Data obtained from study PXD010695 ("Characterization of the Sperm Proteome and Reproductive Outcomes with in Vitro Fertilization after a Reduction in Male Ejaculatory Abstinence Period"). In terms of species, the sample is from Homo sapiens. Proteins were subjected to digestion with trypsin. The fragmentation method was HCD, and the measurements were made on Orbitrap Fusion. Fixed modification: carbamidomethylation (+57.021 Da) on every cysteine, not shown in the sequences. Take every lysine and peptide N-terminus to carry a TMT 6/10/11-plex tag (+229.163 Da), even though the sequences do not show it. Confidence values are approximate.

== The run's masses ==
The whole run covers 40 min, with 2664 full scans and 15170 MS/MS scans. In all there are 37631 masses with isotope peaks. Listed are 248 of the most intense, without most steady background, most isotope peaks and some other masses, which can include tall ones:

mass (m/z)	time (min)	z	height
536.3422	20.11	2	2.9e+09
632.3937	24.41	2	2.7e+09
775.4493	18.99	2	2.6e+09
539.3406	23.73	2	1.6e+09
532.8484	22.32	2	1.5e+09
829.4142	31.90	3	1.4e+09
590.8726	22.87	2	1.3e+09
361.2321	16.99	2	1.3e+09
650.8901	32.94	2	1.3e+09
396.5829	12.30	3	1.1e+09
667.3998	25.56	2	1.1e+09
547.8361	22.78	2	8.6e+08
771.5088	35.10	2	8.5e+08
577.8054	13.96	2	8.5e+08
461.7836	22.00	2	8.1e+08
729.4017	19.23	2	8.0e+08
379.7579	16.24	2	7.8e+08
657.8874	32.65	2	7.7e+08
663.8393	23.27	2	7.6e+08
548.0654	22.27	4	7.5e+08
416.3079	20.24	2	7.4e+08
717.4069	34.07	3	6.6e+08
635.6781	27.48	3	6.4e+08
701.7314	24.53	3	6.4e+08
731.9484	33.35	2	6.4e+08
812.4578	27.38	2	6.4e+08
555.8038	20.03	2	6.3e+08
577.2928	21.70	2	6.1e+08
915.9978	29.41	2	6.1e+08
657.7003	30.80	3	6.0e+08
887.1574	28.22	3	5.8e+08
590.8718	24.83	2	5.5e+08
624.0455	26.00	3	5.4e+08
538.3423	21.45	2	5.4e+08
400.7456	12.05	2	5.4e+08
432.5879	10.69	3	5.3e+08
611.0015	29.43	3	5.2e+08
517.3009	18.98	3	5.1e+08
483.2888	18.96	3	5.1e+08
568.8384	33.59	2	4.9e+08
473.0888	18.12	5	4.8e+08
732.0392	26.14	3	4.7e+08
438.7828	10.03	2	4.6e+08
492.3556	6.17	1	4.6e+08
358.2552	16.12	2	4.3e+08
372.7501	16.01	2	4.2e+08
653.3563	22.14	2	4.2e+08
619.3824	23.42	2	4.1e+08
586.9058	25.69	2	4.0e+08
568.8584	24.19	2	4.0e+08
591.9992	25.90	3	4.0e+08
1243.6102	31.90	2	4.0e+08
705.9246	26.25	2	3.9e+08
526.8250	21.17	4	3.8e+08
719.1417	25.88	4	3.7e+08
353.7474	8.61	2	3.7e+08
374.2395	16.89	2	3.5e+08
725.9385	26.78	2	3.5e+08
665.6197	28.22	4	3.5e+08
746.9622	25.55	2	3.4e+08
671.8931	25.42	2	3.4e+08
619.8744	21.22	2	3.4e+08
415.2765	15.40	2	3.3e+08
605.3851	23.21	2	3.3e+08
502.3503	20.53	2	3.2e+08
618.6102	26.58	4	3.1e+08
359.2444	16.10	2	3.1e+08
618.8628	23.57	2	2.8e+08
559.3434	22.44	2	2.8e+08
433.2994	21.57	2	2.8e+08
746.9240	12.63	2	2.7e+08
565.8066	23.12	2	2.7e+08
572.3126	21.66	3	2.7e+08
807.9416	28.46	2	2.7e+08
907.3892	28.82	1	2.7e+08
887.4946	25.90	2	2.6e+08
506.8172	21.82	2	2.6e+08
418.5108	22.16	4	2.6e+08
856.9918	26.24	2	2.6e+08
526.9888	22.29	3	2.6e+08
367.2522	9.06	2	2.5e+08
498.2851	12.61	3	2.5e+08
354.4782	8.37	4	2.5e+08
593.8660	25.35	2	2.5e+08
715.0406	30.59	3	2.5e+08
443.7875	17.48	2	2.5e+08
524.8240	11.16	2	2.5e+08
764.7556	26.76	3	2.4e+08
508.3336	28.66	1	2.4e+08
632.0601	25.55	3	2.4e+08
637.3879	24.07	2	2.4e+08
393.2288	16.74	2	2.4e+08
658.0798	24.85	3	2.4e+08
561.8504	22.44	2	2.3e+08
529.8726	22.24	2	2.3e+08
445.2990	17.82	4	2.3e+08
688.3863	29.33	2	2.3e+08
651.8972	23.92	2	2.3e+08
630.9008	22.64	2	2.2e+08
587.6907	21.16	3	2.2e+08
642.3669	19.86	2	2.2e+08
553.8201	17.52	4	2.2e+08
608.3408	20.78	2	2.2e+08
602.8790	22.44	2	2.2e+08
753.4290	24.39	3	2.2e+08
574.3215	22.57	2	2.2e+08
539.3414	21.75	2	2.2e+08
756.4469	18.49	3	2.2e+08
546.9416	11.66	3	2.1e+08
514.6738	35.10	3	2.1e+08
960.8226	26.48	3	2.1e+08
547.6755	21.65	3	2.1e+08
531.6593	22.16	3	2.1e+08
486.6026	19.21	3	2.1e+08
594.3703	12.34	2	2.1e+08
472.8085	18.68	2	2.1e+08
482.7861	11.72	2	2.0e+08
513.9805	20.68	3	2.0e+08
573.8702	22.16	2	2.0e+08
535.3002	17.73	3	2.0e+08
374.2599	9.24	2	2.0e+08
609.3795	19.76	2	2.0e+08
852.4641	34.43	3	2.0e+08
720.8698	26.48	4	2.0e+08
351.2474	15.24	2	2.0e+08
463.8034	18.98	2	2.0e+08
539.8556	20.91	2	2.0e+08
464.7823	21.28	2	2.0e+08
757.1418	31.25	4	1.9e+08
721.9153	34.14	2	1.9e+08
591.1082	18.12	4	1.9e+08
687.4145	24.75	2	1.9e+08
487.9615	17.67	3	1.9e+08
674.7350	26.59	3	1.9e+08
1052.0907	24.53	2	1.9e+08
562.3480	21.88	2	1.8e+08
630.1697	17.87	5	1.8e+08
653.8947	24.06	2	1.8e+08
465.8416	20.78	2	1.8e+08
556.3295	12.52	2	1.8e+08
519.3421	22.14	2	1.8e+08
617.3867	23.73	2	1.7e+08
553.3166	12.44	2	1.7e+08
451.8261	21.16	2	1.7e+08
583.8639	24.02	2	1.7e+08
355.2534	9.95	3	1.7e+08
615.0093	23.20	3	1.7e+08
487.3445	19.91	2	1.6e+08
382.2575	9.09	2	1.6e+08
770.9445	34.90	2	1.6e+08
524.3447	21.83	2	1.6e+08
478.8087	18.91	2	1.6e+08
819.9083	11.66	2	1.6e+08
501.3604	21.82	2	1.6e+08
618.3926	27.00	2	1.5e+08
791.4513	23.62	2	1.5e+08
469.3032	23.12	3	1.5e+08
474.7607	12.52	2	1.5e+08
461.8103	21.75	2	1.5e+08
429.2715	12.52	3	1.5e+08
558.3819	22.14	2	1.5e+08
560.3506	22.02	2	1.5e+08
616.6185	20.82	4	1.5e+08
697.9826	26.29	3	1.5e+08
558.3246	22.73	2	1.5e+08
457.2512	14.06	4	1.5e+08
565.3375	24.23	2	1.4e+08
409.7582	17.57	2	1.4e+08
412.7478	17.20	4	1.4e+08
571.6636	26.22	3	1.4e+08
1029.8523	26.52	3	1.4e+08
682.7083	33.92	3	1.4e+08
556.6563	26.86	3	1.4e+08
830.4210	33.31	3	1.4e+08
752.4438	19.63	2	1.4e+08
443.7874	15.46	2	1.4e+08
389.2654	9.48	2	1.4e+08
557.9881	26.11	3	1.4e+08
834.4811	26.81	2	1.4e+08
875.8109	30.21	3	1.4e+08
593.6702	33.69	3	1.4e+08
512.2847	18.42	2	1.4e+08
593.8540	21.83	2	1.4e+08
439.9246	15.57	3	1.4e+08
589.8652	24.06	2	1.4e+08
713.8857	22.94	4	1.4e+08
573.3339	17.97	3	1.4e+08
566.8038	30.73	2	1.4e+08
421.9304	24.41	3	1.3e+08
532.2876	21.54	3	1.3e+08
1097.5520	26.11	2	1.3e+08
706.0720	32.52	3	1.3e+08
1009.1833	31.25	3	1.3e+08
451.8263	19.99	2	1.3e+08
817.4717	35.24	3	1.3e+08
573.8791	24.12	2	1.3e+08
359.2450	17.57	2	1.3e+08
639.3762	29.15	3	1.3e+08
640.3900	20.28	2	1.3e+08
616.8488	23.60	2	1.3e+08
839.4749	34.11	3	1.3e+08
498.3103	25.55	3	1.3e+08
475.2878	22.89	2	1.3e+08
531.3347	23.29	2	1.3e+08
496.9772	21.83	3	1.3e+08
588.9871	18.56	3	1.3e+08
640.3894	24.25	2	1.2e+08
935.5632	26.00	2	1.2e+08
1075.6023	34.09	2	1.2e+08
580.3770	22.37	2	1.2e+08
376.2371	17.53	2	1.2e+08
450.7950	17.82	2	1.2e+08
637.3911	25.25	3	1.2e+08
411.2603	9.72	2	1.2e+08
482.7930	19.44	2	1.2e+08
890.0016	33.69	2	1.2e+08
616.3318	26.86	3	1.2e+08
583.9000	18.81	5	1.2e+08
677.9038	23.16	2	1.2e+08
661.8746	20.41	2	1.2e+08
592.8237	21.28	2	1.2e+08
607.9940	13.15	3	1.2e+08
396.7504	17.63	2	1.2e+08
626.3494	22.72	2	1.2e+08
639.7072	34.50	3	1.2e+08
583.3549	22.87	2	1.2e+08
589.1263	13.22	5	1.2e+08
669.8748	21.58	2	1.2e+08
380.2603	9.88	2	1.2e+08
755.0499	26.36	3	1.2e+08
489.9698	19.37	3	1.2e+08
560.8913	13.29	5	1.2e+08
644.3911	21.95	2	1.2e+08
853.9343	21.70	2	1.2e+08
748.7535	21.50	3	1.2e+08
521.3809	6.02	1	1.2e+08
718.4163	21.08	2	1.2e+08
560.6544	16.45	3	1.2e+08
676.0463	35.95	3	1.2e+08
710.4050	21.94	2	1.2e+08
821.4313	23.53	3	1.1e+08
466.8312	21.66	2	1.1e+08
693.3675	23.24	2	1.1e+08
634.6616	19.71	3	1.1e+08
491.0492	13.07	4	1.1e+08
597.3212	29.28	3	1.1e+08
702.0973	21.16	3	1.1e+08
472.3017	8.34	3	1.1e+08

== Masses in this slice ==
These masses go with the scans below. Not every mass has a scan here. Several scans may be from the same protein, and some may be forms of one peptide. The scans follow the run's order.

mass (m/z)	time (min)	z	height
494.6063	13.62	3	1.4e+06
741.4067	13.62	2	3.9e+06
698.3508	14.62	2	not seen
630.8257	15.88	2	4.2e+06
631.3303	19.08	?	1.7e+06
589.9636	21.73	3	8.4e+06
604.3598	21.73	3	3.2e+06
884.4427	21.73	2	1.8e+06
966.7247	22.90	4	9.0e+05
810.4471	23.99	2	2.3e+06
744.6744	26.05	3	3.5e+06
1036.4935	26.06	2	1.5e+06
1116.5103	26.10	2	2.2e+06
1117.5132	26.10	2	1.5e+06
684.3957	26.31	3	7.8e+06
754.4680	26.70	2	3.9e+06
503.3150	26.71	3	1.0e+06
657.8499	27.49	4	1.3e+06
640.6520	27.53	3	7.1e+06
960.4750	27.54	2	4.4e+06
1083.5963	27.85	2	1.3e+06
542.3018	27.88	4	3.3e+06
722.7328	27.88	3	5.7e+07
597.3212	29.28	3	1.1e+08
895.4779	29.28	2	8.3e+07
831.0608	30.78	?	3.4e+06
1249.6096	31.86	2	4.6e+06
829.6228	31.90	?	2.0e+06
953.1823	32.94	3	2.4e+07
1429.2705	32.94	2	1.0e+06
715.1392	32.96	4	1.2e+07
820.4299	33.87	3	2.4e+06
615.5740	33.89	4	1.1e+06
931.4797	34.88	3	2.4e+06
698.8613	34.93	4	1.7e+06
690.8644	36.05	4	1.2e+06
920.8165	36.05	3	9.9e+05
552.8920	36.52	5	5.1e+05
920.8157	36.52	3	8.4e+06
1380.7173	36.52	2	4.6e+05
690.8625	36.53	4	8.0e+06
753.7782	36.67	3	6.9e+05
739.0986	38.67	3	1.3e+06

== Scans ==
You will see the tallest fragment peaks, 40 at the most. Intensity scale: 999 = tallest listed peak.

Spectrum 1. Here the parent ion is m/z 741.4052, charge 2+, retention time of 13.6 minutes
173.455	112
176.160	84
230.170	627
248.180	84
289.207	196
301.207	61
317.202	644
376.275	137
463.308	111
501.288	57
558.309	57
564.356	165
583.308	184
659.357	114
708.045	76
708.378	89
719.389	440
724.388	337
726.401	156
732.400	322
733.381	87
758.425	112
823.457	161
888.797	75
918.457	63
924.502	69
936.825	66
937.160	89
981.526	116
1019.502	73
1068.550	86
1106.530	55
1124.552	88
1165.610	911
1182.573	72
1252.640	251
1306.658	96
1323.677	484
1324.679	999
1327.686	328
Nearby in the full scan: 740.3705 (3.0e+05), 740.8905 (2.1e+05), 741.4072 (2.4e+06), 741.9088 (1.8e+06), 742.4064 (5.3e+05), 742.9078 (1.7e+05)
Fragment matches: 376.275: y1 +K | 463.308: y2 +S | 564.356: y3 +T | 724.388: y4 +C | 823.457: y5 +V | 924.502: y6 +T | 981.526: y7 +G | 1068.550: y8 +S | 1165.610: y9 +P | 583.308: y9^2+ | 317.202: b1 +S | 501.288: b3 +PS | 558.309: b4 +G | 659.357: b5 +T | 758.425: b6 +V | 918.457: b7 +C | 1019.502: b8 +T | 1106.530: b9 +S | 289.207: a1 | 732.400: p-18^2+ | 230.170: whole tag
Top hit: SPSGTVCTSK - 0.99

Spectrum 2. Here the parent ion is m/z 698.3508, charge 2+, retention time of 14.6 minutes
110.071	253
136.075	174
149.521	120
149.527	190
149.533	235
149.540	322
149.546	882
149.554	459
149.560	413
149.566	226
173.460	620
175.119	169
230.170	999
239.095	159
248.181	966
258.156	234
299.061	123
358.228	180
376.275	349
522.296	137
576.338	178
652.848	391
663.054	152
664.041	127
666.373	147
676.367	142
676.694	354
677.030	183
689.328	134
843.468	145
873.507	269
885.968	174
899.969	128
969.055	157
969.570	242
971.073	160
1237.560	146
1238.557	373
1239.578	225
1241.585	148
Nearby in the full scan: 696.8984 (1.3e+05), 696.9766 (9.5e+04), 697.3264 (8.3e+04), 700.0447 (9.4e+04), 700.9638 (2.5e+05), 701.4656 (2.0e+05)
Fragment matches: no assignments
Top hit: unassigned

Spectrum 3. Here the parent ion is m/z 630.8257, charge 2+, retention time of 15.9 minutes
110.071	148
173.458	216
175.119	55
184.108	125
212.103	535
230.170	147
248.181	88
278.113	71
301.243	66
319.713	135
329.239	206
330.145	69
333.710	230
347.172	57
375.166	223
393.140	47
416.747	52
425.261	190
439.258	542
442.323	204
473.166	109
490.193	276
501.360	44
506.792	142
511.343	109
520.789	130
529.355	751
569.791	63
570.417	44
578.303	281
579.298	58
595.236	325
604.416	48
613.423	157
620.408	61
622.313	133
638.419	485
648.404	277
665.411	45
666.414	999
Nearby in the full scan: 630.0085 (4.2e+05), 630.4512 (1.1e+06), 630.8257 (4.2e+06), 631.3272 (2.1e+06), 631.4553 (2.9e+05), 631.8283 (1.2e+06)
Fragment matches: 595.236: y5 | 329.239: b1 +V | 442.323: b2 +I | 529.355: b3 +S | 666.414: b4 +H | 333.710: b4^2+ | 439.258: b6^2+ +PN | 520.789: b7^2+ +Y | 578.303: b8^2+ +D | 511.343: b3-18 | 648.404: b4-18 | 569.791: b8-17^2+ | 301.243: a1 | 501.360: a3 | 638.419: a4 | 622.313: p-17^2+ | 184.108: internal PN-28 | 212.103: internal PN | 278.113: internal NY | 375.166: internal PNY | 393.140: internal NYD | 490.193: internal PNYD | 110.071: imm. H | 230.170: whole tag
Top hit: VISHPNYDS - 0.99

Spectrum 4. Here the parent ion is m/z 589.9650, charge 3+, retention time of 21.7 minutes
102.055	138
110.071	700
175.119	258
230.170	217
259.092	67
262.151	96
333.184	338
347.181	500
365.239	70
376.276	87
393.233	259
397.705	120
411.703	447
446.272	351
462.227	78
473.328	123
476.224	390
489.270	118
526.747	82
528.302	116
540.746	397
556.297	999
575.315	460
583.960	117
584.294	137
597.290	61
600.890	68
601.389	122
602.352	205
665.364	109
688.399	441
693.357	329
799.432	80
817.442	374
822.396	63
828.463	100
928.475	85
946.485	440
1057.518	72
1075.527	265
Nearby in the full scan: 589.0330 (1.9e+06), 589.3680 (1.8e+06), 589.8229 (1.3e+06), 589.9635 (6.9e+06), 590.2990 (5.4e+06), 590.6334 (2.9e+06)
Fragment matches: 175.119: y1 +R | 446.272: y4 +SAL | 575.315: y5 +E | 688.399: y6 +L | 817.442: y7 +E | 946.485: y8 +E | 1075.527: y9 +E | 393.233: b1 +Y | 556.297: b2 +Y | 693.357: b3 +H | 347.181: b3^2+ | 822.396: b4 +E | 411.703: b4^2+ | 476.224: b5^2+ +E | 540.746: b6^2+ +E | 597.290: b7^2+ +L | 799.432: y7-18 | 928.475: y8-18 | 1057.518: y9-18 | 365.239: a1 | 528.302: a2 | 665.364: a3 | 583.960: p-18^3+ | 259.092: internal EE | 102.055: imm. E | 110.071: imm. H | 230.170: whole tag | 584.294: p-18^3+ isotope
Top hit: YYHEEELESALR - 0.99

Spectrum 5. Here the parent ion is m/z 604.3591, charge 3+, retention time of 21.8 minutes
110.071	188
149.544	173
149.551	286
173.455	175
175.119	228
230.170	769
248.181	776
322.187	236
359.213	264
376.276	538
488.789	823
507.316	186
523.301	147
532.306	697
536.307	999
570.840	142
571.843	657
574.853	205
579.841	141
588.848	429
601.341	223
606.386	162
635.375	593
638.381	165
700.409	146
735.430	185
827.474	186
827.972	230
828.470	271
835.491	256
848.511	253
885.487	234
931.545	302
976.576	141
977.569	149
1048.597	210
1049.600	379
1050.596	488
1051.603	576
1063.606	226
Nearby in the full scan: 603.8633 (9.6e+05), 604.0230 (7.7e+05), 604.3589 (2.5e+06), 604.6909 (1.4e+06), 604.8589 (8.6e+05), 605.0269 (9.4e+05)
Fragment matches: 376.276: y1 +K | 536.307: y2 +C | 635.375: y3 +V | 1063.606: b5 | 532.306: b5^2+ | 588.848: b6^2+ +L | 638.381: b7^2+ +V | 931.545: b4-17 | 523.301: b5-18^2+ | 579.841: b6-18^2+ | 230.170: whole tag
Top hit: KPLEDLVCK with a sodium ion in place of a proton (+21.982 Da) (unlocalised) - 0.90

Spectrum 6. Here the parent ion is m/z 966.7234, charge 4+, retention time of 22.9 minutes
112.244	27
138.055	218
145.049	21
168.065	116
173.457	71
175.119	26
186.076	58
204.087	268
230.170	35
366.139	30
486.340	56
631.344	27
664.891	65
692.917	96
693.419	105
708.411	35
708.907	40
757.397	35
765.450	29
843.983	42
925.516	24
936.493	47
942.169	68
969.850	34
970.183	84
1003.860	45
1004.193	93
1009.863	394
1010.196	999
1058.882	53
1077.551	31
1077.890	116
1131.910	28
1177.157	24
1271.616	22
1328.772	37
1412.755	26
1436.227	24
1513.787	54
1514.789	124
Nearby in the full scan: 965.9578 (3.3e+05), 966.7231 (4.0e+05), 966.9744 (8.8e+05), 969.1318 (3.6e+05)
Fragment matches: 175.119: y1 +R | 486.340: y4 +VVL | 1328.772: y10 | 664.891: y10^2+ | 708.411: y11^2+ +S | 843.983: y14^2+ +SAL | 925.516: y15^2+ +Y | 631.344: b3 +CLQ | 138.055: oxonium HexNAc fragment | 168.065: oxonium HexNAc-2H2O | 186.076: oxonium HexNAc-H2O | 204.087: oxonium HexNAc | 366.139: oxonium HexHexNAc | 942.169: Y0^3+ | 1009.863: Y1^3+ | 1077.551: Y2^3+ | 1412.755: Y0^2+ | 230.170: whole tag | 708.907: y11^2+ isotope | 1010.196: Y1^3+ isotope | 1077.890: Y2^3+ isotope
Top hit: CLQN(+1038.38)ETYSALSPGKSEDVVLR isolated at M+1 - 0.90

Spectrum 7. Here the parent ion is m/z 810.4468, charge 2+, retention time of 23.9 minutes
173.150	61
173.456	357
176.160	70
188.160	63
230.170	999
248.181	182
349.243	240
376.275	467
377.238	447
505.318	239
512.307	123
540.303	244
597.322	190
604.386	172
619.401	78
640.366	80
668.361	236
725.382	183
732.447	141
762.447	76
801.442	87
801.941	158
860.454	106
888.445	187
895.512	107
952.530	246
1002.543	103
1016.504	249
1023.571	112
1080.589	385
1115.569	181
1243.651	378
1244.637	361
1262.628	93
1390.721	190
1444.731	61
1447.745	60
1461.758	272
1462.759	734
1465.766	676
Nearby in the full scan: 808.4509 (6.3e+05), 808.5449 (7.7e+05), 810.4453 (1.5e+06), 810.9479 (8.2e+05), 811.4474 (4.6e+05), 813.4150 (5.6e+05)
Fragment matches: 376.275: y1 +K | 505.318: y2 +E | 604.386: y3 +V | 732.447: y4 +Q | 895.512: y5 +Y | 952.530: y6 +G | 1023.571: y7 +A | 1080.589: y8 +G | 1243.651: y9 +Y | 377.238: b1 +F | 540.303: b2 +Y | 597.322: b3 +G | 668.361: b4 +A | 725.382: b5 +G | 888.445: b6 +Y | 1016.504: b7 +Q | 1115.569: b8 +V | 349.243: a1 | 512.307: a2 | 640.366: a4 | 860.454: a6 | 801.442: p-18^2+ | 230.170: whole tag | 801.941: p-18^2+ isotope
Top hit: FYGAGYQVEK - 0.99

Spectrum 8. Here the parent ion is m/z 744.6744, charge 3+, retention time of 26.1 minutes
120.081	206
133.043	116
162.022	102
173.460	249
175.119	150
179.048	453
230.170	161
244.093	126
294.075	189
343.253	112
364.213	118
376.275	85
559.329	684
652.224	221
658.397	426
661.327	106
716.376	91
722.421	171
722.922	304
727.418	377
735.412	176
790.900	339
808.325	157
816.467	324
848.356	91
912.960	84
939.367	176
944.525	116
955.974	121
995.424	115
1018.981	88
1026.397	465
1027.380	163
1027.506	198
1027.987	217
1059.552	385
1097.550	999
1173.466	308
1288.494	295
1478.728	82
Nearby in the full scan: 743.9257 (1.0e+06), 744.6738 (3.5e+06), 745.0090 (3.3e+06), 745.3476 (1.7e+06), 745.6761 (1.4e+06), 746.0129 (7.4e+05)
Fragment matches: 179.048: y1 +C | 294.075: y2 +D | 652.224: y6 | 808.325: y7 +R | 939.367: y8 +M | 1026.397: y9 +S | 1173.466: y10 +F | 1288.494: y11 +D | 343.253: b1 +L | 559.329: b3 +TD | 658.397: b4 +V | 816.467: b6 +SA | 944.525: b7 +Q | 1059.552: b8 +D | 790.900: b12^2+ | 727.418: b5-18 | 1018.981: b17-17^2+ | 244.093: internal QD | 120.081: imm. F | 133.043: imm. C(cam) | 230.170: whole tag
Top hit: LTDVSAQDFSMRPSSSDC - 0.99

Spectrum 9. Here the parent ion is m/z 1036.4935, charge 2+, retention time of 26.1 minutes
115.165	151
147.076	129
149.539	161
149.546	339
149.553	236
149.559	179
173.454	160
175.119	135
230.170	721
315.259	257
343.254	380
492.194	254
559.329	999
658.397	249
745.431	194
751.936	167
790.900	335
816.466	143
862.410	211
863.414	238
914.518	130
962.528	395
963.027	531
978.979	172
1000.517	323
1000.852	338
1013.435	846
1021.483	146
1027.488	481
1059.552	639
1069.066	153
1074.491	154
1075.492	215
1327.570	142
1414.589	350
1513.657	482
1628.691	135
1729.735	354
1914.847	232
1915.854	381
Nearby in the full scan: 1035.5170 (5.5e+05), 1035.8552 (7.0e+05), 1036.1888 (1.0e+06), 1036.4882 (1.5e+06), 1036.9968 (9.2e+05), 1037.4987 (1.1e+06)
Against scan 8, the neutral mass is about 160.03 Da lighter. Recurring here: scan 8's b1, b3, b4, b6, b8 and b12^2+. Moved by the same mass: scan 8's y6 to 492.194 (y5 here), y10 to 1013.435 (y9 here).
Fragment matches: 492.194: y5 | 1013.435: y9 | 1327.570: y12 +AQD | 1414.589: y13 +S | 1513.657: y14 +V | 1628.691: y15 +D | 1729.735: y16 +T | 343.254: b1 +L | 559.329: b3 +TD | 658.397: b4 +V | 745.431: b5 +S | 816.466: b6 +A | 1059.552: b8 +QD | 790.900: b12^2+ | 315.259: a1 | 1027.488: p-18^2+ | 230.170: whole tag
Top hit: LTDVSAQDFSMRPSSSD - 0.99

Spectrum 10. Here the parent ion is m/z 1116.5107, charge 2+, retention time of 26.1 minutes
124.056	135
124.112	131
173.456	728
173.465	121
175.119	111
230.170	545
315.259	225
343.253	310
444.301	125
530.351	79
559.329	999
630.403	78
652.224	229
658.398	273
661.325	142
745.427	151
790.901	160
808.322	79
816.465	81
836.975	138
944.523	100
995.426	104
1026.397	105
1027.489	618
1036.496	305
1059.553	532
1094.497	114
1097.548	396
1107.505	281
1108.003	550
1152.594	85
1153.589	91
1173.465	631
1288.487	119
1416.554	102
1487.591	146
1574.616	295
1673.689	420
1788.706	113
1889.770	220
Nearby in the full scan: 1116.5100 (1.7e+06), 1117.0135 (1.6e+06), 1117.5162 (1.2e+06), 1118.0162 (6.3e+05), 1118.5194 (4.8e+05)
The same neutral mass as scan 8, in a different charge state and at about the same time. The peaks in common include that scan's b7, b8, b12^2+, y6, y7, y9, y10 and y11.
Fragment matches: 652.224: y6 | 808.322: y7 +R | 1026.397: y9 +SM | 1173.465: y10 +F | 1288.487: y11 +D | 1416.554: y12 +Q | 1487.591: y13 +A | 1574.616: y14 +S | 1673.689: y15 +V | 1788.706: y16 +D | 1889.770: y17 +T | 343.253: b1 +L | 444.301: b2 +T | 559.329: b3 +D | 658.398: b4 +V | 745.427: b5 +S | 816.465: b6 +A | 944.523: b7 +Q | 1059.553: b8 +D | 790.901: b12^2+ | 1027.489: b17^2+ | 315.259: a1 | 630.403: a4 | 1107.505: p-18^2+ | 1108.003: p-17^2+ | 230.170: whole tag
Top hit: LTDVSAQDFSMRPSSSDC - 0.99

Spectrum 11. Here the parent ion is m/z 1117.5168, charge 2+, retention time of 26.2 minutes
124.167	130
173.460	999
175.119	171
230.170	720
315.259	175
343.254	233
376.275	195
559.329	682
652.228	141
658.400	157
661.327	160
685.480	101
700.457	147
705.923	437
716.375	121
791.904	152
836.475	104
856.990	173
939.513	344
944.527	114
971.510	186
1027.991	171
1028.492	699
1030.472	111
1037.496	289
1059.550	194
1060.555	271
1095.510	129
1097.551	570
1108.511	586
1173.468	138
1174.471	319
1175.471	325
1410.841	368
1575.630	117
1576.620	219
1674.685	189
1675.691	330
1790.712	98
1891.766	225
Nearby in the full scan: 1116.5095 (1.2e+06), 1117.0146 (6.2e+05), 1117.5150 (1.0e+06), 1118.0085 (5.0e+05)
Fragment matches: 652.228: y6 | 1173.468: y10 | 343.254: b1 +L | 559.329: b3 +TD | 658.400: b4 +V | 944.527: b7 +SAQ | 1059.550: b8 +D | 315.259: a1 | 230.170: whole tag | 1060.555: b8 isotope | 1174.471: y10 isotope | 1175.471: y10 2nd isotope
Top hit: LTDVSAQDFSMRPSSSDC isolated at M+2 - 0.85; or none of these - 0.15

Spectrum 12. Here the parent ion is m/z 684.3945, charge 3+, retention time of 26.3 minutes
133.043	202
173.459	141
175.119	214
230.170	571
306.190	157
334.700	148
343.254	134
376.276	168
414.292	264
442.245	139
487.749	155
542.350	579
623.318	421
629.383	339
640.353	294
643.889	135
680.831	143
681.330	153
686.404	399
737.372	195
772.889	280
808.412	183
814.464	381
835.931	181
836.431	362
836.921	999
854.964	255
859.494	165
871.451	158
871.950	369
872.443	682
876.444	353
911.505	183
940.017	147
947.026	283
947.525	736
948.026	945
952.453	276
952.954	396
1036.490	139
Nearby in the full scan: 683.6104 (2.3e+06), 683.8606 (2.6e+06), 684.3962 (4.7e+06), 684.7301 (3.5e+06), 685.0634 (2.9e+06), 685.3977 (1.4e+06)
Fragment matches: 376.276: y1 +K | 854.964: y10^2+ | 343.254: b1 +I | 643.889: b7^2+ | 876.444: y5-18 | 230.170: whole tag
Top hit: INETLKEMEEK - 0.90

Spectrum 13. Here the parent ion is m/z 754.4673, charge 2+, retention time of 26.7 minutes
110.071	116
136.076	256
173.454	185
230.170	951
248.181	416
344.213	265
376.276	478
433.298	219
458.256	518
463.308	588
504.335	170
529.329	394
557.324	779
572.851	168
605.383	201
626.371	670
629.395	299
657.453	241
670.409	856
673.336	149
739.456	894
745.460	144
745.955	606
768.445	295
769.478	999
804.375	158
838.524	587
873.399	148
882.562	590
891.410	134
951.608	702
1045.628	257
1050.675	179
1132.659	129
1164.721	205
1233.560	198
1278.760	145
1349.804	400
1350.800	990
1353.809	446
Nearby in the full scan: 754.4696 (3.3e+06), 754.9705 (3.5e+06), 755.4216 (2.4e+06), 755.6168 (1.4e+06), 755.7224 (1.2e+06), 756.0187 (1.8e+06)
Fragment matches: 376.276: y1 +K | 463.308: y2 +S | 626.371: y3 +Y | 739.456: y4 +L | 838.524: y5 +V | 951.608: y6 +L | 1050.675: y7 +V | 1164.721: y8 +N | 344.213: b1 +N | 458.256: b2 +N | 557.324: b3 +V | 670.409: b4 +L | 769.478: b5 +V | 882.562: b6 +L | 1045.628: b7 +Y | 1132.659: b8 +S | 529.329: a3 | 745.460: p-18^2+ | 745.955: p-17^2+ | 136.076: imm. Y | 230.170: whole tag
Top hit: NNVLVLYSK - 0.99
Apparently also in the isolation window: GEADAMSLDGGYVYTAGK (3+), giving 433.298: y2 | 504.335: y3 | 605.383: y4 | 673.336: b5 | 768.445: y5 | 804.375: b6 | 891.410: b7 | 1233.560: b11

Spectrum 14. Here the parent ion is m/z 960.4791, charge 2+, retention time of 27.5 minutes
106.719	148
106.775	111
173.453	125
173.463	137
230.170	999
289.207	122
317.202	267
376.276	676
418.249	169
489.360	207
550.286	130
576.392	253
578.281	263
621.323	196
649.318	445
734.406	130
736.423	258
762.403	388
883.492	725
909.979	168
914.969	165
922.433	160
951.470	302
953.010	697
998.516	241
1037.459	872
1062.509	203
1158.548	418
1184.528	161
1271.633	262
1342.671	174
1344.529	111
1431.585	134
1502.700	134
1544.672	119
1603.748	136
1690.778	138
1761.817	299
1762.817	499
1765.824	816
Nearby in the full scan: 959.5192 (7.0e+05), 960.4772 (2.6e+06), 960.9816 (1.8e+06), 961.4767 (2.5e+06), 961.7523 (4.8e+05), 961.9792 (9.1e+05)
Fragment matches: 376.276: y1 +K | 489.360: y2 +L | 576.392: y3 +S | 736.423: y4 +C | 883.492: y5 +F | 998.516: y6 +D | 1158.548: y7 +C | 1271.633: y8 +L | 1342.671: y9 +A | 1502.700: y10 +C | 1603.748: y11 +T | 317.202: b1 +S | 418.249: b2 +T | 578.281: b3 +C | 649.318: b4 +A | 762.403: b5 +L | 922.433: b6 +C | 1037.459: b7 +D | 1184.528: b8 +F | 1431.585: b10 +CS | 1544.672: b11 +L | 289.207: a1 | 550.286: a3 | 621.323: a4 | 734.406: a5 | 951.470: p-18^2+ | 230.170: whole tag
Top hit: STCALCDFCSLK - 0.99

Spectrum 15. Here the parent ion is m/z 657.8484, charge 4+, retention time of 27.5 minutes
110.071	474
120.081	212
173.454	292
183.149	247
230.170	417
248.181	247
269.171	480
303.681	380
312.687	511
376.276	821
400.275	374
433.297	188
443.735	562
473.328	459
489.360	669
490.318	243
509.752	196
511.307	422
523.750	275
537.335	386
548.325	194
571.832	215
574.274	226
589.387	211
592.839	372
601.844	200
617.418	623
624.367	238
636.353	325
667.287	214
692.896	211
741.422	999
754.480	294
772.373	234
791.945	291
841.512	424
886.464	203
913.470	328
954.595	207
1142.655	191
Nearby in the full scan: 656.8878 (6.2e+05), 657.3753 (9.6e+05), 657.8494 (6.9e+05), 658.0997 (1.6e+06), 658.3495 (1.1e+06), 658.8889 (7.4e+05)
Fragment matches: 376.276: y1 +K | 489.360: y2 +L | 617.418: y3 +Q | 754.480: y4 +H | 841.512: y5 +S | 954.595: y6 +L | 1142.655: y8 +GM | 571.832: y8^2+ | 636.353: y9^2+ +E | 692.896: y10^2+ +I | 741.422: y11^2+ +P | 791.945: y12^2+ +T | 400.275: b2 +VA | 537.335: b3 +H | 269.171: b3^2+ | 624.367: b4 +S | 312.687: b4^2+ | 886.464: b6 +FN(+0.98) | 443.735: b6^2+ | 523.750: b7^2+ +C | 574.274: b8^2+ +T | 772.373: b12^2+ | 303.681: b4-18^2+ | 110.071: imm. H | 120.081: imm. F | 230.170: whole tag
Top hit: VAHSFN(+0.98)CTPIEGMLSHQLK - 0.98

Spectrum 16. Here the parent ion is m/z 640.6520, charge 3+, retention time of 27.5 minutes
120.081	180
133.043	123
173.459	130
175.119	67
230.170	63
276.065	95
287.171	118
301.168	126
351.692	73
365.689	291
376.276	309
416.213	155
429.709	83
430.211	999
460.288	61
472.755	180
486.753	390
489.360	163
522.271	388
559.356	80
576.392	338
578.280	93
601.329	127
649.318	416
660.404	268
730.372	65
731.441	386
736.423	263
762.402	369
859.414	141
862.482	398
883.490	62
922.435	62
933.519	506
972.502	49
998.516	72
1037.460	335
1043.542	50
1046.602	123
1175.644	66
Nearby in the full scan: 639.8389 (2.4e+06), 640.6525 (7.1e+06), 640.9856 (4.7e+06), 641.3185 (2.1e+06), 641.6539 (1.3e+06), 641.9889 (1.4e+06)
Same neutral mass as scan 14, at another charge and at about the same time. Shared peaks include that scan's b6, b7, y1, y2, y3, y4, y5 and y6.
Fragment matches: 376.276: y1 +K | 489.360: y2 +L | 576.392: y3 +S | 736.423: y4 +C | 883.490: y5 +F | 998.516: y6 +D | 578.280: b3 +STC | 649.318: b4 +A | 762.402: b5 +L | 922.435: b6 +C | 1037.460: b7 +D | 120.081: imm. F | 133.043: imm. C(cam) | 230.170: whole tag
Top hit: STCALCDFCSLK - 0.99

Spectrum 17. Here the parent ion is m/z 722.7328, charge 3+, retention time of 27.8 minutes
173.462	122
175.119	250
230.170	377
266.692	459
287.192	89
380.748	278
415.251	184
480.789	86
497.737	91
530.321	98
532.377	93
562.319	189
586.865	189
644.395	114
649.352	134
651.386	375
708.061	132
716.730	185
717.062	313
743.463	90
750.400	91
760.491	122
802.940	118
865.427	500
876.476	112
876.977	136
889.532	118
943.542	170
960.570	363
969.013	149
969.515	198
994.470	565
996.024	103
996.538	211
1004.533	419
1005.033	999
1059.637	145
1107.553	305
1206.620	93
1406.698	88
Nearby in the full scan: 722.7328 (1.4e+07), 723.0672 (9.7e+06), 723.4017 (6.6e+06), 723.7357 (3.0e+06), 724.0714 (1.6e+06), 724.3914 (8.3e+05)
Fragment matches: 175.119: y1 +R | 532.377: y2 +K | 266.692: y2^2+ | 760.491: y4 +VE | 380.748: y4^2+ | 889.532: y5 +E | 960.570: y6 +A | 480.789: y6^2+ | 1059.637: y7 +V | 530.321: y7^2+ | 586.865: y8^2+ +L | 651.386: y9^2+ +E | 802.940: y12^2+ +STD | 876.476: y13^2+ +F | 287.192: b1 +G | 415.251: b2 +Q | 562.319: b3 +F | 649.352: b4 +S | 750.400: b5 +T | 865.427: b6 +D | 994.470: b7 +E | 1107.553: b8 +L | 1206.620: b9 +V | 1406.698: b11 +AE | 996.538: b14^2+ +VEK | 644.395: y3-17 | 743.463: y4-17 | 943.542: y6-17 | 716.730: p-18^3+ | 717.062: p-17^3+ | 230.170: whole tag | 876.977: y13^2+ isotope
Top hit: GQFSTDELVAEVEKR - 0.99

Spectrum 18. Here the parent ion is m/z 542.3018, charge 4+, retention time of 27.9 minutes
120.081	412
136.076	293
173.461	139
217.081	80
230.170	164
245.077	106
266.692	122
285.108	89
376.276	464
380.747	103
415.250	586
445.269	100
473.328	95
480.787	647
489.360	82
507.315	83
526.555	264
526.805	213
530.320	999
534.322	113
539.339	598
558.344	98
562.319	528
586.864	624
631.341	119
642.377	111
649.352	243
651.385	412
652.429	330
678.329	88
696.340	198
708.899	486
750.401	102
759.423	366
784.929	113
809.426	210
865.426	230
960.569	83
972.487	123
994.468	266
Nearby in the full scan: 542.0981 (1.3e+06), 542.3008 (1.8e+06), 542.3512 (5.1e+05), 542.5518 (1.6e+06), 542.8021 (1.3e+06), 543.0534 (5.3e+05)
The same neutral mass as scan 17, in a different charge state and at about the same time. Recurring here: that scan's b7, y2^2+, y4^2+, y6, y6^2+, y7^2+, y8^2+ and y9^2+.
Fragment matches: 266.692: y2^2+ +KR | 380.747: y4^2+ +VE | 445.269: y5^2+ +E | 960.569: y6 +A | 480.787: y6^2+ | 530.320: y7^2+ +V | 586.864: y8^2+ +L | 651.385: y9^2+ +E | 708.899: y10^2+ +D | 759.423: y11^2+ +T | 415.250: b2 +GQ | 562.319: b3 +F | 649.352: b4 +S | 750.401: b5 +T | 865.426: b6 +D | 994.468: b7 +E | 642.377: y9-18^2+ | 631.341: b4-18 | 534.322: a3 | 217.081: internal TD | 245.077: internal DE | 120.081: imm. F | 230.170: whole tag
Top hit: GQFSTDELVAEVEKR - 0.99

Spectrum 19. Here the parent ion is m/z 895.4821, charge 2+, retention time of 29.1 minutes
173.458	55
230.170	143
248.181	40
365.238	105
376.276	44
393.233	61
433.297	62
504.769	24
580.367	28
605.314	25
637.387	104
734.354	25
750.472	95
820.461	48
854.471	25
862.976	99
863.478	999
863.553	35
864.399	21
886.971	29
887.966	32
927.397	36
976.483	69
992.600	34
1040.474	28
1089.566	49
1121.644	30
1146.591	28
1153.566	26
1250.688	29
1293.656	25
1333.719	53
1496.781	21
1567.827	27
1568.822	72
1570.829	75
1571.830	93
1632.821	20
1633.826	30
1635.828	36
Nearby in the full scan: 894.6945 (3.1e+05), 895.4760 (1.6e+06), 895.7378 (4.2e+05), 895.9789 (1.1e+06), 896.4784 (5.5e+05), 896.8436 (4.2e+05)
Fragment matches: 376.276: y1 +K | 433.297: y2 +G | 580.367: y3 +F | 637.387: y4 +G | 750.472: y5 +L | 863.553: y6 +I | 992.600: y7 +E | 1121.644: y8 +E | 1250.688: y9 +E | 393.233: b1 +Y | 927.397: b5 | 1040.474: b6 +I | 1153.566: b7 +L | 1333.719: y10-64 | 605.314: b3-64 | 734.354: b4-64 | 976.483: b6-64 | 1089.566: b7-64 | 1146.591: b8-64 | 1293.656: b9-64 | 365.238: a1 | 863.478: p-64^2+ | 886.971: p-17^2+ | 230.170: whole tag
Top hit: YM(+15.99)EEEILGFGK - 0.90

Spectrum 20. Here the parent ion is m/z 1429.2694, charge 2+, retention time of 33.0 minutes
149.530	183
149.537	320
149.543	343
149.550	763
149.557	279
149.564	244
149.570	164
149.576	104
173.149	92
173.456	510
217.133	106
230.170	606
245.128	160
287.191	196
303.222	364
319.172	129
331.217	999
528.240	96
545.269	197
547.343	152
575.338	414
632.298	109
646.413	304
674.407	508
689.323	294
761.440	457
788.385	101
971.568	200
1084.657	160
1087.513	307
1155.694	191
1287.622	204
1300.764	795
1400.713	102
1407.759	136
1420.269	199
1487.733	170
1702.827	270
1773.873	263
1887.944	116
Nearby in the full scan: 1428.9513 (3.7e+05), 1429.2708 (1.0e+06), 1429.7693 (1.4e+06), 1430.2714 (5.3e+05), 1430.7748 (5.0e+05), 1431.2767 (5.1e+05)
Fragment matches: 319.172: y3 +SGR | 545.269: y5 +PE | 632.298: y6 +S | 689.323: y7 +G | 788.385: y8 +V | 1087.513: y11 +GNQ | 1287.622: y13 +SI | 1400.713: y14 +L | 1487.733: y15 +S | 1702.827: y17 +SQ | 1773.873: y18 +A | 331.217: b1 +T | 575.338: b3 +PF | 674.407: b4 +V | 761.440: b5 +S | 971.568: b7 +PL | 1084.657: b8 +L | 1155.694: b9 +A | 528.240: y5-17 | 303.222: a1 | 547.343: a3 | 646.413: a4 | 1420.269: p-18^2+ | 217.133: internal PF-28 | 245.128: internal PF | 230.170: whole tag
Top hit: TPFVSPLLASQSLSIGNQVGSPESGR - 0.99

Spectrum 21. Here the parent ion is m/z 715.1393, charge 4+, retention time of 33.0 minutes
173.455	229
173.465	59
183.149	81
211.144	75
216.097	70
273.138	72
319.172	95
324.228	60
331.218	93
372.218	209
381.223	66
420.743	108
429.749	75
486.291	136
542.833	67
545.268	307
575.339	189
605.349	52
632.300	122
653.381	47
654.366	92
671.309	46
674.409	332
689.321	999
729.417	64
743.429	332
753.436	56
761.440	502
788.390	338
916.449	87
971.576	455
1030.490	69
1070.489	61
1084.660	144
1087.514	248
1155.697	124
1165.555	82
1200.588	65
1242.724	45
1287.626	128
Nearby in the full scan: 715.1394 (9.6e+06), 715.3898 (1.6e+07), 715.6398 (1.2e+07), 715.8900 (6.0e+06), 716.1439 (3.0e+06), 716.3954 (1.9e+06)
Same neutral mass as scan 20, at another charge and at about the same time. Recurring here: scan 20's b9, y3, y5, y6, y7, y8, y11 and y13.
Fragment matches: 319.172: y3 +SGR | 545.268: y5 +PE | 273.138: y5^2+ | 632.300: y6 +S | 689.321: y7 +G | 788.390: y8 +V | 916.449: y9 +Q | 1030.490: y10 +N | 1087.514: y11 +G | 1200.588: y12 +I | 1287.626: y13 +S | 331.218: b1 +T | 575.339: b3 +PF | 674.409: b4 +V | 761.440: b5 +S | 971.576: b7 +PL | 1084.660: b8 +L | 1155.697: b9 +A | 1242.724: b10 +S | 216.097: y4-17^2+ | 671.309: y7-18 | 1070.489: y11-17 | 743.429: b5-18 | 183.149: internal PL-28 | 211.144: internal PL | 324.228: internal PLL
Top hit: TPFVSPLLASQSLSIGNQVGSPESGR - 0.99

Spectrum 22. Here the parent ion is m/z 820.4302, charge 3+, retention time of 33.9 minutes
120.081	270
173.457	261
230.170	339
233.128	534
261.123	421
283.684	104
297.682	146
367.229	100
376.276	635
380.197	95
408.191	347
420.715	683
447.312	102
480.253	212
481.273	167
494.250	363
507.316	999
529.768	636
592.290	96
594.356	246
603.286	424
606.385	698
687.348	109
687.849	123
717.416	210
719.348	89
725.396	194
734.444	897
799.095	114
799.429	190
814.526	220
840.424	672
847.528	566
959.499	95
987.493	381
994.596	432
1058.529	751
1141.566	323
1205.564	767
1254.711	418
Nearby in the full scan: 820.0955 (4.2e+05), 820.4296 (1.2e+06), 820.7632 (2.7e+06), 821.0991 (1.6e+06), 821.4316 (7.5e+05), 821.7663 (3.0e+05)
Fragment matches: 376.276: y1 +K | 507.316: y2 +M | 606.385: y3 +V | 734.444: y4 +Q | 847.528: y5 +I | 994.596: y6 +F | 1254.711: y8 +PY | 367.229: b1 +H | 481.273: b2 +N | 594.356: b3 +I | 297.682: b3^2+ | 725.396: b4 +M | 840.424: b5 +D | 420.715: b5^2+ | 987.493: b6 +F | 494.250: b6^2+ | 1058.529: b7 +A | 529.768: b7^2+ | 1205.564: b8 +M(+15.99) | 603.286: b8^2+ | 717.416: y4-17 | 1141.566: b8-64 | 959.499: a6 | 799.095: p-64^3+ | 233.128: internal PY-28 | 261.123: internal PY | 408.191: internal PYF | 120.081: imm. F | 230.170: whole tag | 799.429: p-64^3+ isotope
Top hit: HNIMDFAM(+15.99)PYFIQVMK - 0.99

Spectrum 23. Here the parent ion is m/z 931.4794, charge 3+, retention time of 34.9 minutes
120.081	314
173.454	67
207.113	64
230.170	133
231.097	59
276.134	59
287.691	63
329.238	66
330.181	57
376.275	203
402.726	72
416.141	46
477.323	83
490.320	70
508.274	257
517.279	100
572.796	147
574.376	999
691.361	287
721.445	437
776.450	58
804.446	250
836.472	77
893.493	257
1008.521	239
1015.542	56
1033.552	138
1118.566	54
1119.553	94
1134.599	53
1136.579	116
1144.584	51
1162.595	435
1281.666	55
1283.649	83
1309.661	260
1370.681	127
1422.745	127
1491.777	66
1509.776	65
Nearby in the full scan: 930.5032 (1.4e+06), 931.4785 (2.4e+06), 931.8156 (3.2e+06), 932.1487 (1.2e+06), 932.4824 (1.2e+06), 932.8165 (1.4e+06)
Fragment matches: 376.275: y1 +K | 477.323: y2 +T | 574.376: y3 +P | 287.691: y3^2+ | 721.445: y4 +F | 836.472: y5 +D | 893.493: y6 +G | 1008.521: y7 +D | 1136.579: y8 +Q | 1283.649: y9 +F | 1370.681: y10 +S | 329.238: b1 +V | 691.361: b4 +SGW(+31.99) | 804.446: b5 +L | 1033.552: b7 +QT | 1162.595: b8 +E | 1309.661: b9 +F | 1422.745: b10 +L | 1509.776: b11 +S | 1118.566: y8-18 | 1119.553: y8-17 | 1015.542: b7-18 | 1144.584: b8-18 | 1491.777: b11-18 | 776.450: a5 | 1134.599: a8 | 1281.666: a9 | 231.097: internal TE | 276.134: internal FQ | 416.141: internal QDGD | 120.081: imm. F | 230.170: whole tag
Top hit: VSGW(+31.99)LQTEFLSFQDGDFPTK - 0.90

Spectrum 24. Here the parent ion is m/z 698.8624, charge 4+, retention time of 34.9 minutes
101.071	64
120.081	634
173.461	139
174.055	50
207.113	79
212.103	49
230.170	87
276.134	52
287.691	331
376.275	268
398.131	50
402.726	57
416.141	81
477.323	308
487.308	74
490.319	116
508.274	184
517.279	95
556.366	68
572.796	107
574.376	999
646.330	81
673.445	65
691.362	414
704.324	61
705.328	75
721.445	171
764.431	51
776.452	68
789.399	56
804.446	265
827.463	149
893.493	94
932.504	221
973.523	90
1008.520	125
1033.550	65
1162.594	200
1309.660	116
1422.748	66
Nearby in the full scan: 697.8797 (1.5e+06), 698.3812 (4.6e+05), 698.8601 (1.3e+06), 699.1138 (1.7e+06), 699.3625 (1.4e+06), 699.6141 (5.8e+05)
Same neutral mass as scan 23, in a different charge state and at about the same time. Shared peaks include scan 23's b10, y1, y2, y3, y3^2+, y4, y6 and y7.
Fragment matches: 376.275: y1 +K | 477.323: y2 +T | 574.376: y3 +P | 287.691: y3^2+ | 721.445: y4 +F | 893.493: y6 +GD | 1008.520: y7 +D | 691.362: b4 | 804.446: b5 +L | 932.504: b6 +Q | 1033.550: b7 +T | 1162.594: b8 +E | 1309.660: b9 +F | 1422.748: b10 +L | 556.366: y3-18 | 776.452: a5 | 276.134: internal FQ | 416.141: internal QDGD | 101.071: imm. Q | 120.081: imm. F | 230.170: whole tag
Top hit: VSGW(+31.99)LQTEFLSFQDGDFPTK - 0.85; or none of these - 0.15

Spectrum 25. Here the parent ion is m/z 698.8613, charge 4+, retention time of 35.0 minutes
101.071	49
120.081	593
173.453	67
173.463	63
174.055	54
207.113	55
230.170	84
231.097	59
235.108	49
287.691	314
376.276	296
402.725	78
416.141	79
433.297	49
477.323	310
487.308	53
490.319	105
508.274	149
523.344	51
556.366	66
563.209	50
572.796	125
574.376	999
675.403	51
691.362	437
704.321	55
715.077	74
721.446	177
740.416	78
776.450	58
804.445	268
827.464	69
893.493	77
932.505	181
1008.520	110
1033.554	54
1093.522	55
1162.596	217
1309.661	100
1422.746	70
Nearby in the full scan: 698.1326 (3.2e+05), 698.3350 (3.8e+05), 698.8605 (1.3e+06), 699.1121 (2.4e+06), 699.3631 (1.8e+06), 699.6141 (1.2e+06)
Same neutral mass as scan 23, at another charge and at about the same time. The peaks in common include scan 23's b10, y1, y2, y3, y3^2+, y4, y6 and y7.
Fragment matches: 376.276: y1 +K | 477.323: y2 +T | 574.376: y3 +P | 287.691: y3^2+ | 721.446: y4 +F | 893.493: y6 +GD | 1008.520: y7 +D | 691.362: b4 | 804.445: b5 +L | 932.505: b6 +Q | 1033.554: b7 +T | 1162.596: b8 +E | 1309.661: b9 +F | 1422.746: b10 +L | 556.366: y3-18 | 776.450: a5 | 207.113: internal SF-28 | 231.097: internal TE | 235.108: internal SF | 416.141: internal QDGD | 101.071: imm. Q | 120.081: imm. F | 230.170: whole tag
Top hit: VSGW(+31.99)LQTEFLSFQDGDFPTK - 0.85; or none of these - 0.15

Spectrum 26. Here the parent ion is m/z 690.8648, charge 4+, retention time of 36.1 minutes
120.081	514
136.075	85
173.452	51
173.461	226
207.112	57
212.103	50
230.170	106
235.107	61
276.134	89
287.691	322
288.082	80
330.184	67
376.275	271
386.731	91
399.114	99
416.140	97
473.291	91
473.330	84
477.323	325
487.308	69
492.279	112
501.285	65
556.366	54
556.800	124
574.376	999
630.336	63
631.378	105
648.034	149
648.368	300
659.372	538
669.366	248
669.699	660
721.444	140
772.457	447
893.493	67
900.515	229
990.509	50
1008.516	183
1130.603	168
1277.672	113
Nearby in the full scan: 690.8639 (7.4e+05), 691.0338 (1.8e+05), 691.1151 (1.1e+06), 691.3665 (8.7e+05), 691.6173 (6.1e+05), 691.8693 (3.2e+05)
Against scan 25, the neutral mass is about 31.99 Da lighter. Recurring here: scan 25's y1, y2, y3, y3^2+, y4, y6 and y7. Shifted by that mass: that scan's b4 to 659.372, b5 to 772.457, b6 to 900.515, b8 to 1130.603, b9 to 1277.672.
Fragment matches: 376.275: y1 +K | 477.323: y2 +T | 574.376: y3 +P | 287.691: y3^2+ | 721.444: y4 +F | 893.493: y6 +GD | 1008.516: y7 +D | 473.291: b3 +VSG | 659.372: b4 +W | 772.457: b5 +L | 900.515: b6 +Q | 1130.603: b8 +TE | 1277.672: b9 +F | 556.366: y3-18 | 990.509: y7-18 | 631.378: a4 | 207.112: internal SF-28 | 235.107: internal SF | 276.134: internal FQ | 288.082: internal DGD | 416.140: internal QDGD | 120.081: imm. F | 230.170: whole tag
Top hit: VSGWLQTEFLSFQDGDFPTK - 0.99

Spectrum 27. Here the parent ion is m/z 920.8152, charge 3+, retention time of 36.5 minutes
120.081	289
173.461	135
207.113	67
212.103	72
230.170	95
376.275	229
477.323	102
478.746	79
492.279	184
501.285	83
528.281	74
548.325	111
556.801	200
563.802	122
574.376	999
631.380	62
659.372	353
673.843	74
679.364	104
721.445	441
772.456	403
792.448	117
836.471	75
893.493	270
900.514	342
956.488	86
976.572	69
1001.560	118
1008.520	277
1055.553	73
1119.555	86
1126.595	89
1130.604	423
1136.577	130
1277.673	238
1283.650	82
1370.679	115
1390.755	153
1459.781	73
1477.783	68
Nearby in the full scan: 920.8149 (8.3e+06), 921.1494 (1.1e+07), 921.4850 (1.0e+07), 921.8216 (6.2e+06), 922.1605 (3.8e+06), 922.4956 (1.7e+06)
The same neutral mass as scan 26, in a different charge state and at about the same time. Recurring here: scan 26's b8, b9, y1, y2, y3, y4, y6 and y7.
Fragment matches: 376.275: y1 +K | 477.323: y2 +T | 574.376: y3 +P | 721.445: y4 +F | 836.471: y5 +D | 893.493: y6 +G | 1008.520: y7 +D | 1136.577: y8 +Q | 1283.650: y9 +F | 1370.679: y10 +S | 659.372: b4 | 772.456: b5 +L | 900.514: b6 +Q | 1001.560: b7 +T | 1130.604: b8 +E | 1277.673: b9 +F | 1390.755: b10 +L | 1477.783: b11 +S | 1119.555: y8-17 | 1459.781: b11-18 | 631.380: a4 | 120.081: imm. F | 230.170: whole tag
Top hit: VSGWLQTEFLSFQDGDFPTK - 0.99
Apparently also in the isolation window: SINPDEAVAYGAAVQAAILMGDK (3+), giving 548.325: y3 | 679.364: y4 | 792.448: y5 | 956.488: b7 | 976.572: y7 | 1055.553: b8 | 1126.595: b9

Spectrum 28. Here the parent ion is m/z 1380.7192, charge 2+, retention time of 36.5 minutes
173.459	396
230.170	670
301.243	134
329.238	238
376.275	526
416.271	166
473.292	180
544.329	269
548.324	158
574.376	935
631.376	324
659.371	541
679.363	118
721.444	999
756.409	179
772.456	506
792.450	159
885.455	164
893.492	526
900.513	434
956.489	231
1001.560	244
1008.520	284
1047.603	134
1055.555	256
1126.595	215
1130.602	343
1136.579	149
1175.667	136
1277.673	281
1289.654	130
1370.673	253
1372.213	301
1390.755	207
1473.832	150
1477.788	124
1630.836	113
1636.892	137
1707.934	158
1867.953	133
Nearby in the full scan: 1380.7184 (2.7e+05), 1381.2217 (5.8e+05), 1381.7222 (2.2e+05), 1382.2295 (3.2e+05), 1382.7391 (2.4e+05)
The same neutral mass as scan 27, at another charge and at about the same time. The peaks in common include that scan's b11, y1, y3, y4, y6, y7, y8 and y10.
Fragment matches: 376.275: y1 +K | 574.376: y3 +PT | 721.444: y4 +F | 893.492: y6 +GD | 1008.520: y7 +D | 1136.579: y8 +Q | 1370.673: y10 +SF | 1630.836: y12 +FL | 329.238: b1 +V | 416.271: b2 +S | 473.292: b3 +G | 659.371: b4 +W | 772.456: b5 +L | 900.513: b6 +Q | 1001.560: b7 +T | 1130.602: b8 +E | 1277.673: b9 +F | 1390.755: b10 +L | 1477.788: b11 +S | 1867.953: b14 +FQD | 301.243: a1 | 631.376: a4 | 1372.213: p-17^2+ | 230.170: whole tag
Top hit: VSGWLQTEFLSFQDGDFPTK - 0.99

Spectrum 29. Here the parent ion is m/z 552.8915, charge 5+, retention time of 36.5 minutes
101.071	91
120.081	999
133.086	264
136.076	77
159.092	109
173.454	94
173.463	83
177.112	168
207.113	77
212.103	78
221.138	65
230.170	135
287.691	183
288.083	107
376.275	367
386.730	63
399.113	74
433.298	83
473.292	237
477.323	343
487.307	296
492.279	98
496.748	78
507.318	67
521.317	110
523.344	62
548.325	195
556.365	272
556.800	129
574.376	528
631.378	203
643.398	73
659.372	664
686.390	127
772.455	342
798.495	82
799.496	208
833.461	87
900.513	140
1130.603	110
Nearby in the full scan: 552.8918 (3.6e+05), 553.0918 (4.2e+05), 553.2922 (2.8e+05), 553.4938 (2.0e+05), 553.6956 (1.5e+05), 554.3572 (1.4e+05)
Same neutral mass as scan 27, in a different charge state and at about the same time. The peaks in common include scan 27's b4, b5, b6, b8, y1, y2 and y3.
Fragment matches: 376.275: y1 +K | 477.323: y2 +T | 574.376: y3 +P | 287.691: y3^2+ | 473.292: b3 +VSG | 659.372: b4 +W | 772.455: b5 +L | 900.513: b6 +Q | 1130.603: b8 +TE | 556.365: y3-18 | 631.378: a4 | 288.083: internal DGD | 101.071: imm. Q | 120.081: imm. F | 159.092: imm. W | 230.170: whole tag
Top hit: VSGWLQTEFLSFQDGDFPTK - 0.90

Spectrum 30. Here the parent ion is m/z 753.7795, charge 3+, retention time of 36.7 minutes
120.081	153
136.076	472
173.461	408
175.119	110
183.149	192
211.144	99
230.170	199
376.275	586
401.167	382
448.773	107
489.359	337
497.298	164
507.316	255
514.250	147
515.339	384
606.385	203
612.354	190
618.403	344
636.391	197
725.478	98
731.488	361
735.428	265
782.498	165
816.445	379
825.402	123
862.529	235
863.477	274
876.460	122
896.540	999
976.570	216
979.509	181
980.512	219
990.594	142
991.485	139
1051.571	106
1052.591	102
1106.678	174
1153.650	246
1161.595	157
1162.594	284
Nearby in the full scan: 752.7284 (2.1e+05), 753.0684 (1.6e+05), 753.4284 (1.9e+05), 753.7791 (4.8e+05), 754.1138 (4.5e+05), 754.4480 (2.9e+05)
Fragment matches: 376.275: y1 +K | 489.359: y2 +L | 618.403: y3 +E | 731.488: y4 +L | 862.529: y5 +M | 990.594: y6 +Q | 1153.650: y7 +Y | 515.339: b3 +TAL | 725.478: b5 +PL | 782.498: b6 +G | 896.540: b7 +N | 1106.678: b9 +PI | 976.570: b8-17 | 183.149: internal LP-28 | 211.144: internal LP | 136.076: imm. Y | 230.170: whole tag
Top hit: TALPLGNPIYQMLELK - 0.99

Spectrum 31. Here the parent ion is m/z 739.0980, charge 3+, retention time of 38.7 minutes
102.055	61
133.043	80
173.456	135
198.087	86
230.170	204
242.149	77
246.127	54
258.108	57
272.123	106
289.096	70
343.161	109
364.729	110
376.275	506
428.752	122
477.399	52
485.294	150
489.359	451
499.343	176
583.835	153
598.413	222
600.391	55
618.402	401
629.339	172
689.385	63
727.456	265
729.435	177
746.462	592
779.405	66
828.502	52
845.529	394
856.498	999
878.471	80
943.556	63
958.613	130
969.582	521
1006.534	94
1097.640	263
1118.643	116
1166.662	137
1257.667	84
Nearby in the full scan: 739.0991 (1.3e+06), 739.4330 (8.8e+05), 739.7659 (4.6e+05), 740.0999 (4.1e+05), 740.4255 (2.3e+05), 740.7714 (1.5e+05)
Fragment matches: 376.275: y1 +K | 489.359: y2 +L | 618.402: y3 +E | 746.462: y4 +Q | 845.529: y5 +V | 958.613: y6 +L | 1118.643: y7 +C | 499.343: b3 +VAV | 598.413: b4 +V | 727.456: b5 +E | 856.498: b6 +E | 969.582: b7 +I | 1097.640: b8 +Q | 1257.667: b9 +C | 600.391: y3-18 | 729.435: y4-17 | 364.729: y4-18^2+ | 828.502: y5-17 | 242.149: internal IQ | 258.108: internal QE | 289.096: internal QC | 102.055: imm. E | 133.043: imm. C(cam) | 230.170: whole tag
Top hit: VAVVEEIQCLVQELK - 0.99

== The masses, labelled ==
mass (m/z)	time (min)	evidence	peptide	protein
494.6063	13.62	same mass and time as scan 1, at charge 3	SPSGTVCTSK	TMPRSS2
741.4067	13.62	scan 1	SPSGTVCTSK	TMPRSS2
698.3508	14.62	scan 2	not assigned	-
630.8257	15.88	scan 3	VISHPNYDS	TMPRSS2
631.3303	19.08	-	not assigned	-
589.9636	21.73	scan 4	YYHEEELESALR	CPD
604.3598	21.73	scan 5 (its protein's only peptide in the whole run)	KPLEDLVCK with a sodium ion in place of a proton (+21.982 Da) (unlocalised)	LTN1 (rests on one peptide)
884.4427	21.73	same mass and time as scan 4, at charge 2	YYHEEELESALR	CPD
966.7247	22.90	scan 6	CLQN(+1038.38)ETYSALSPGKSEDVVLR isolated at M+1	ACRBP
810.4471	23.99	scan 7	FYGAGYQVEK	TMPRSS2
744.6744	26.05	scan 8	LTDVSAQDFSMRPSSSDC	SPATA19
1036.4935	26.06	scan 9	LTDVSAQDFSMRPSSSD	SPATA19
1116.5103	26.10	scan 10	LTDVSAQDFSMRPSSSDC	SPATA19
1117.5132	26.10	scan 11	LTDVSAQDFSMRPSSSDC isolated at M+2	SPATA19
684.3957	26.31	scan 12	INETLKEMEEK	CFAP44
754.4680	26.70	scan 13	NNVLVLYSK	PDIA5
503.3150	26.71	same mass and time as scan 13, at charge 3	NNVLVLYSK	PDIA5
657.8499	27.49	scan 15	VAHSFN(+0.98)CTPIEGMLSHQLK	PA2G4
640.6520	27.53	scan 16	STCALCDFCSLK	ACRBP
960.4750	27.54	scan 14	STCALCDFCSLK	ACRBP
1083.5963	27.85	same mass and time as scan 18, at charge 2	GQFSTDELVAEVEKR	CLTC (or a close relative)
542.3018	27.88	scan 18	GQFSTDELVAEVEKR	CLTC (or a close relative)
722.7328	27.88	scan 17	GQFSTDELVAEVEKR	CLTC (or a close relative)
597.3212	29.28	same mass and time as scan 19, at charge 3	YM(+15.99)EEEILGFGK	ACRBP
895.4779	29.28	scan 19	YM(+15.99)EEEILGFGK	ACRBP
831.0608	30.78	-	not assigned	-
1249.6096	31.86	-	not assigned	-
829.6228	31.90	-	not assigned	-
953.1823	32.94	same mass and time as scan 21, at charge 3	TPFVSPLLASQSLSIGNQVGSPESGR	ACRBP
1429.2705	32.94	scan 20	TPFVSPLLASQSLSIGNQVGSPESGR	ACRBP
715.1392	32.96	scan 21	TPFVSPLLASQSLSIGNQVGSPESGR	ACRBP
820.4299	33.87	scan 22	HNIMDFAM(+15.99)PYFIQVMK	CLTC
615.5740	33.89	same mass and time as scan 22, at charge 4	HNIMDFAM(+15.99)PYFIQVMK	CLTC
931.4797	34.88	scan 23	VSGW(+31.99)LQTEFLSFQDGDFPTK	ACRBP
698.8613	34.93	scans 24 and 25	VSGW(+31.99)LQTEFLSFQDGDFPTK	ACRBP
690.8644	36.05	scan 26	VSGWLQTEFLSFQDGDFPTK	ACRBP
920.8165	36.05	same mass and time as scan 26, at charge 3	VSGWLQTEFLSFQDGDFPTK	ACRBP
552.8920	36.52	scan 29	VSGWLQTEFLSFQDGDFPTK	ACRBP
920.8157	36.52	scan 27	VSGWLQTEFLSFQDGDFPTK	ACRBP
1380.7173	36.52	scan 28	VSGWLQTEFLSFQDGDFPTK	ACRBP
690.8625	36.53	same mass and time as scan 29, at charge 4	VSGWLQTEFLSFQDGDFPTK	ACRBP
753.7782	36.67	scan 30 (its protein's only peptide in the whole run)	TALPLGNPIYQMLELK	FPGT (rests on one peptide)
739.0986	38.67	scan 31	VAVVEEIQCLVQELK	CFAP44

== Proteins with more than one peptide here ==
- Scans 1, 3 and 7: 3 peptides of Transmembrane protease serine 2 (TMPRSS2, O15393). These scans cover residues 71-80 and 321-339 of its 492 residues.
- Scans 6, 14, 16, 19, 20, 21, 23, 24, 25, 26, 27, 28 and 29: 5 peptides of Acrosin-binding protein (ACRBP, Q8NEB7). These scans cover residues 348-358, 370-381, 402-427, 456-475 and 509-529 of its 543 residues.
- Scans 8, 9, 10 and 11: 2 peptides of Spermatogenesis-associated protein 19, mitochondrial (SPATA19, Q7Z5L4). These scans cover residues 150-167 of its 167 residues.
- Scans 12 and 31: 2 peptides of Cilia- and flagella-associated protein 44 (CFAP44, Q96MT7). These scans cover residues 1225-1239 and 1443-1453 of its 1854 residues.
- Scans 17, 18 and 22: 2 peptides of Clathrin heavy chain 1 (CLTC, Q00610). These scans cover residues 838-852 and 1589-1604 of its 1675 residues. 1 of the peptides could also come from a close relative.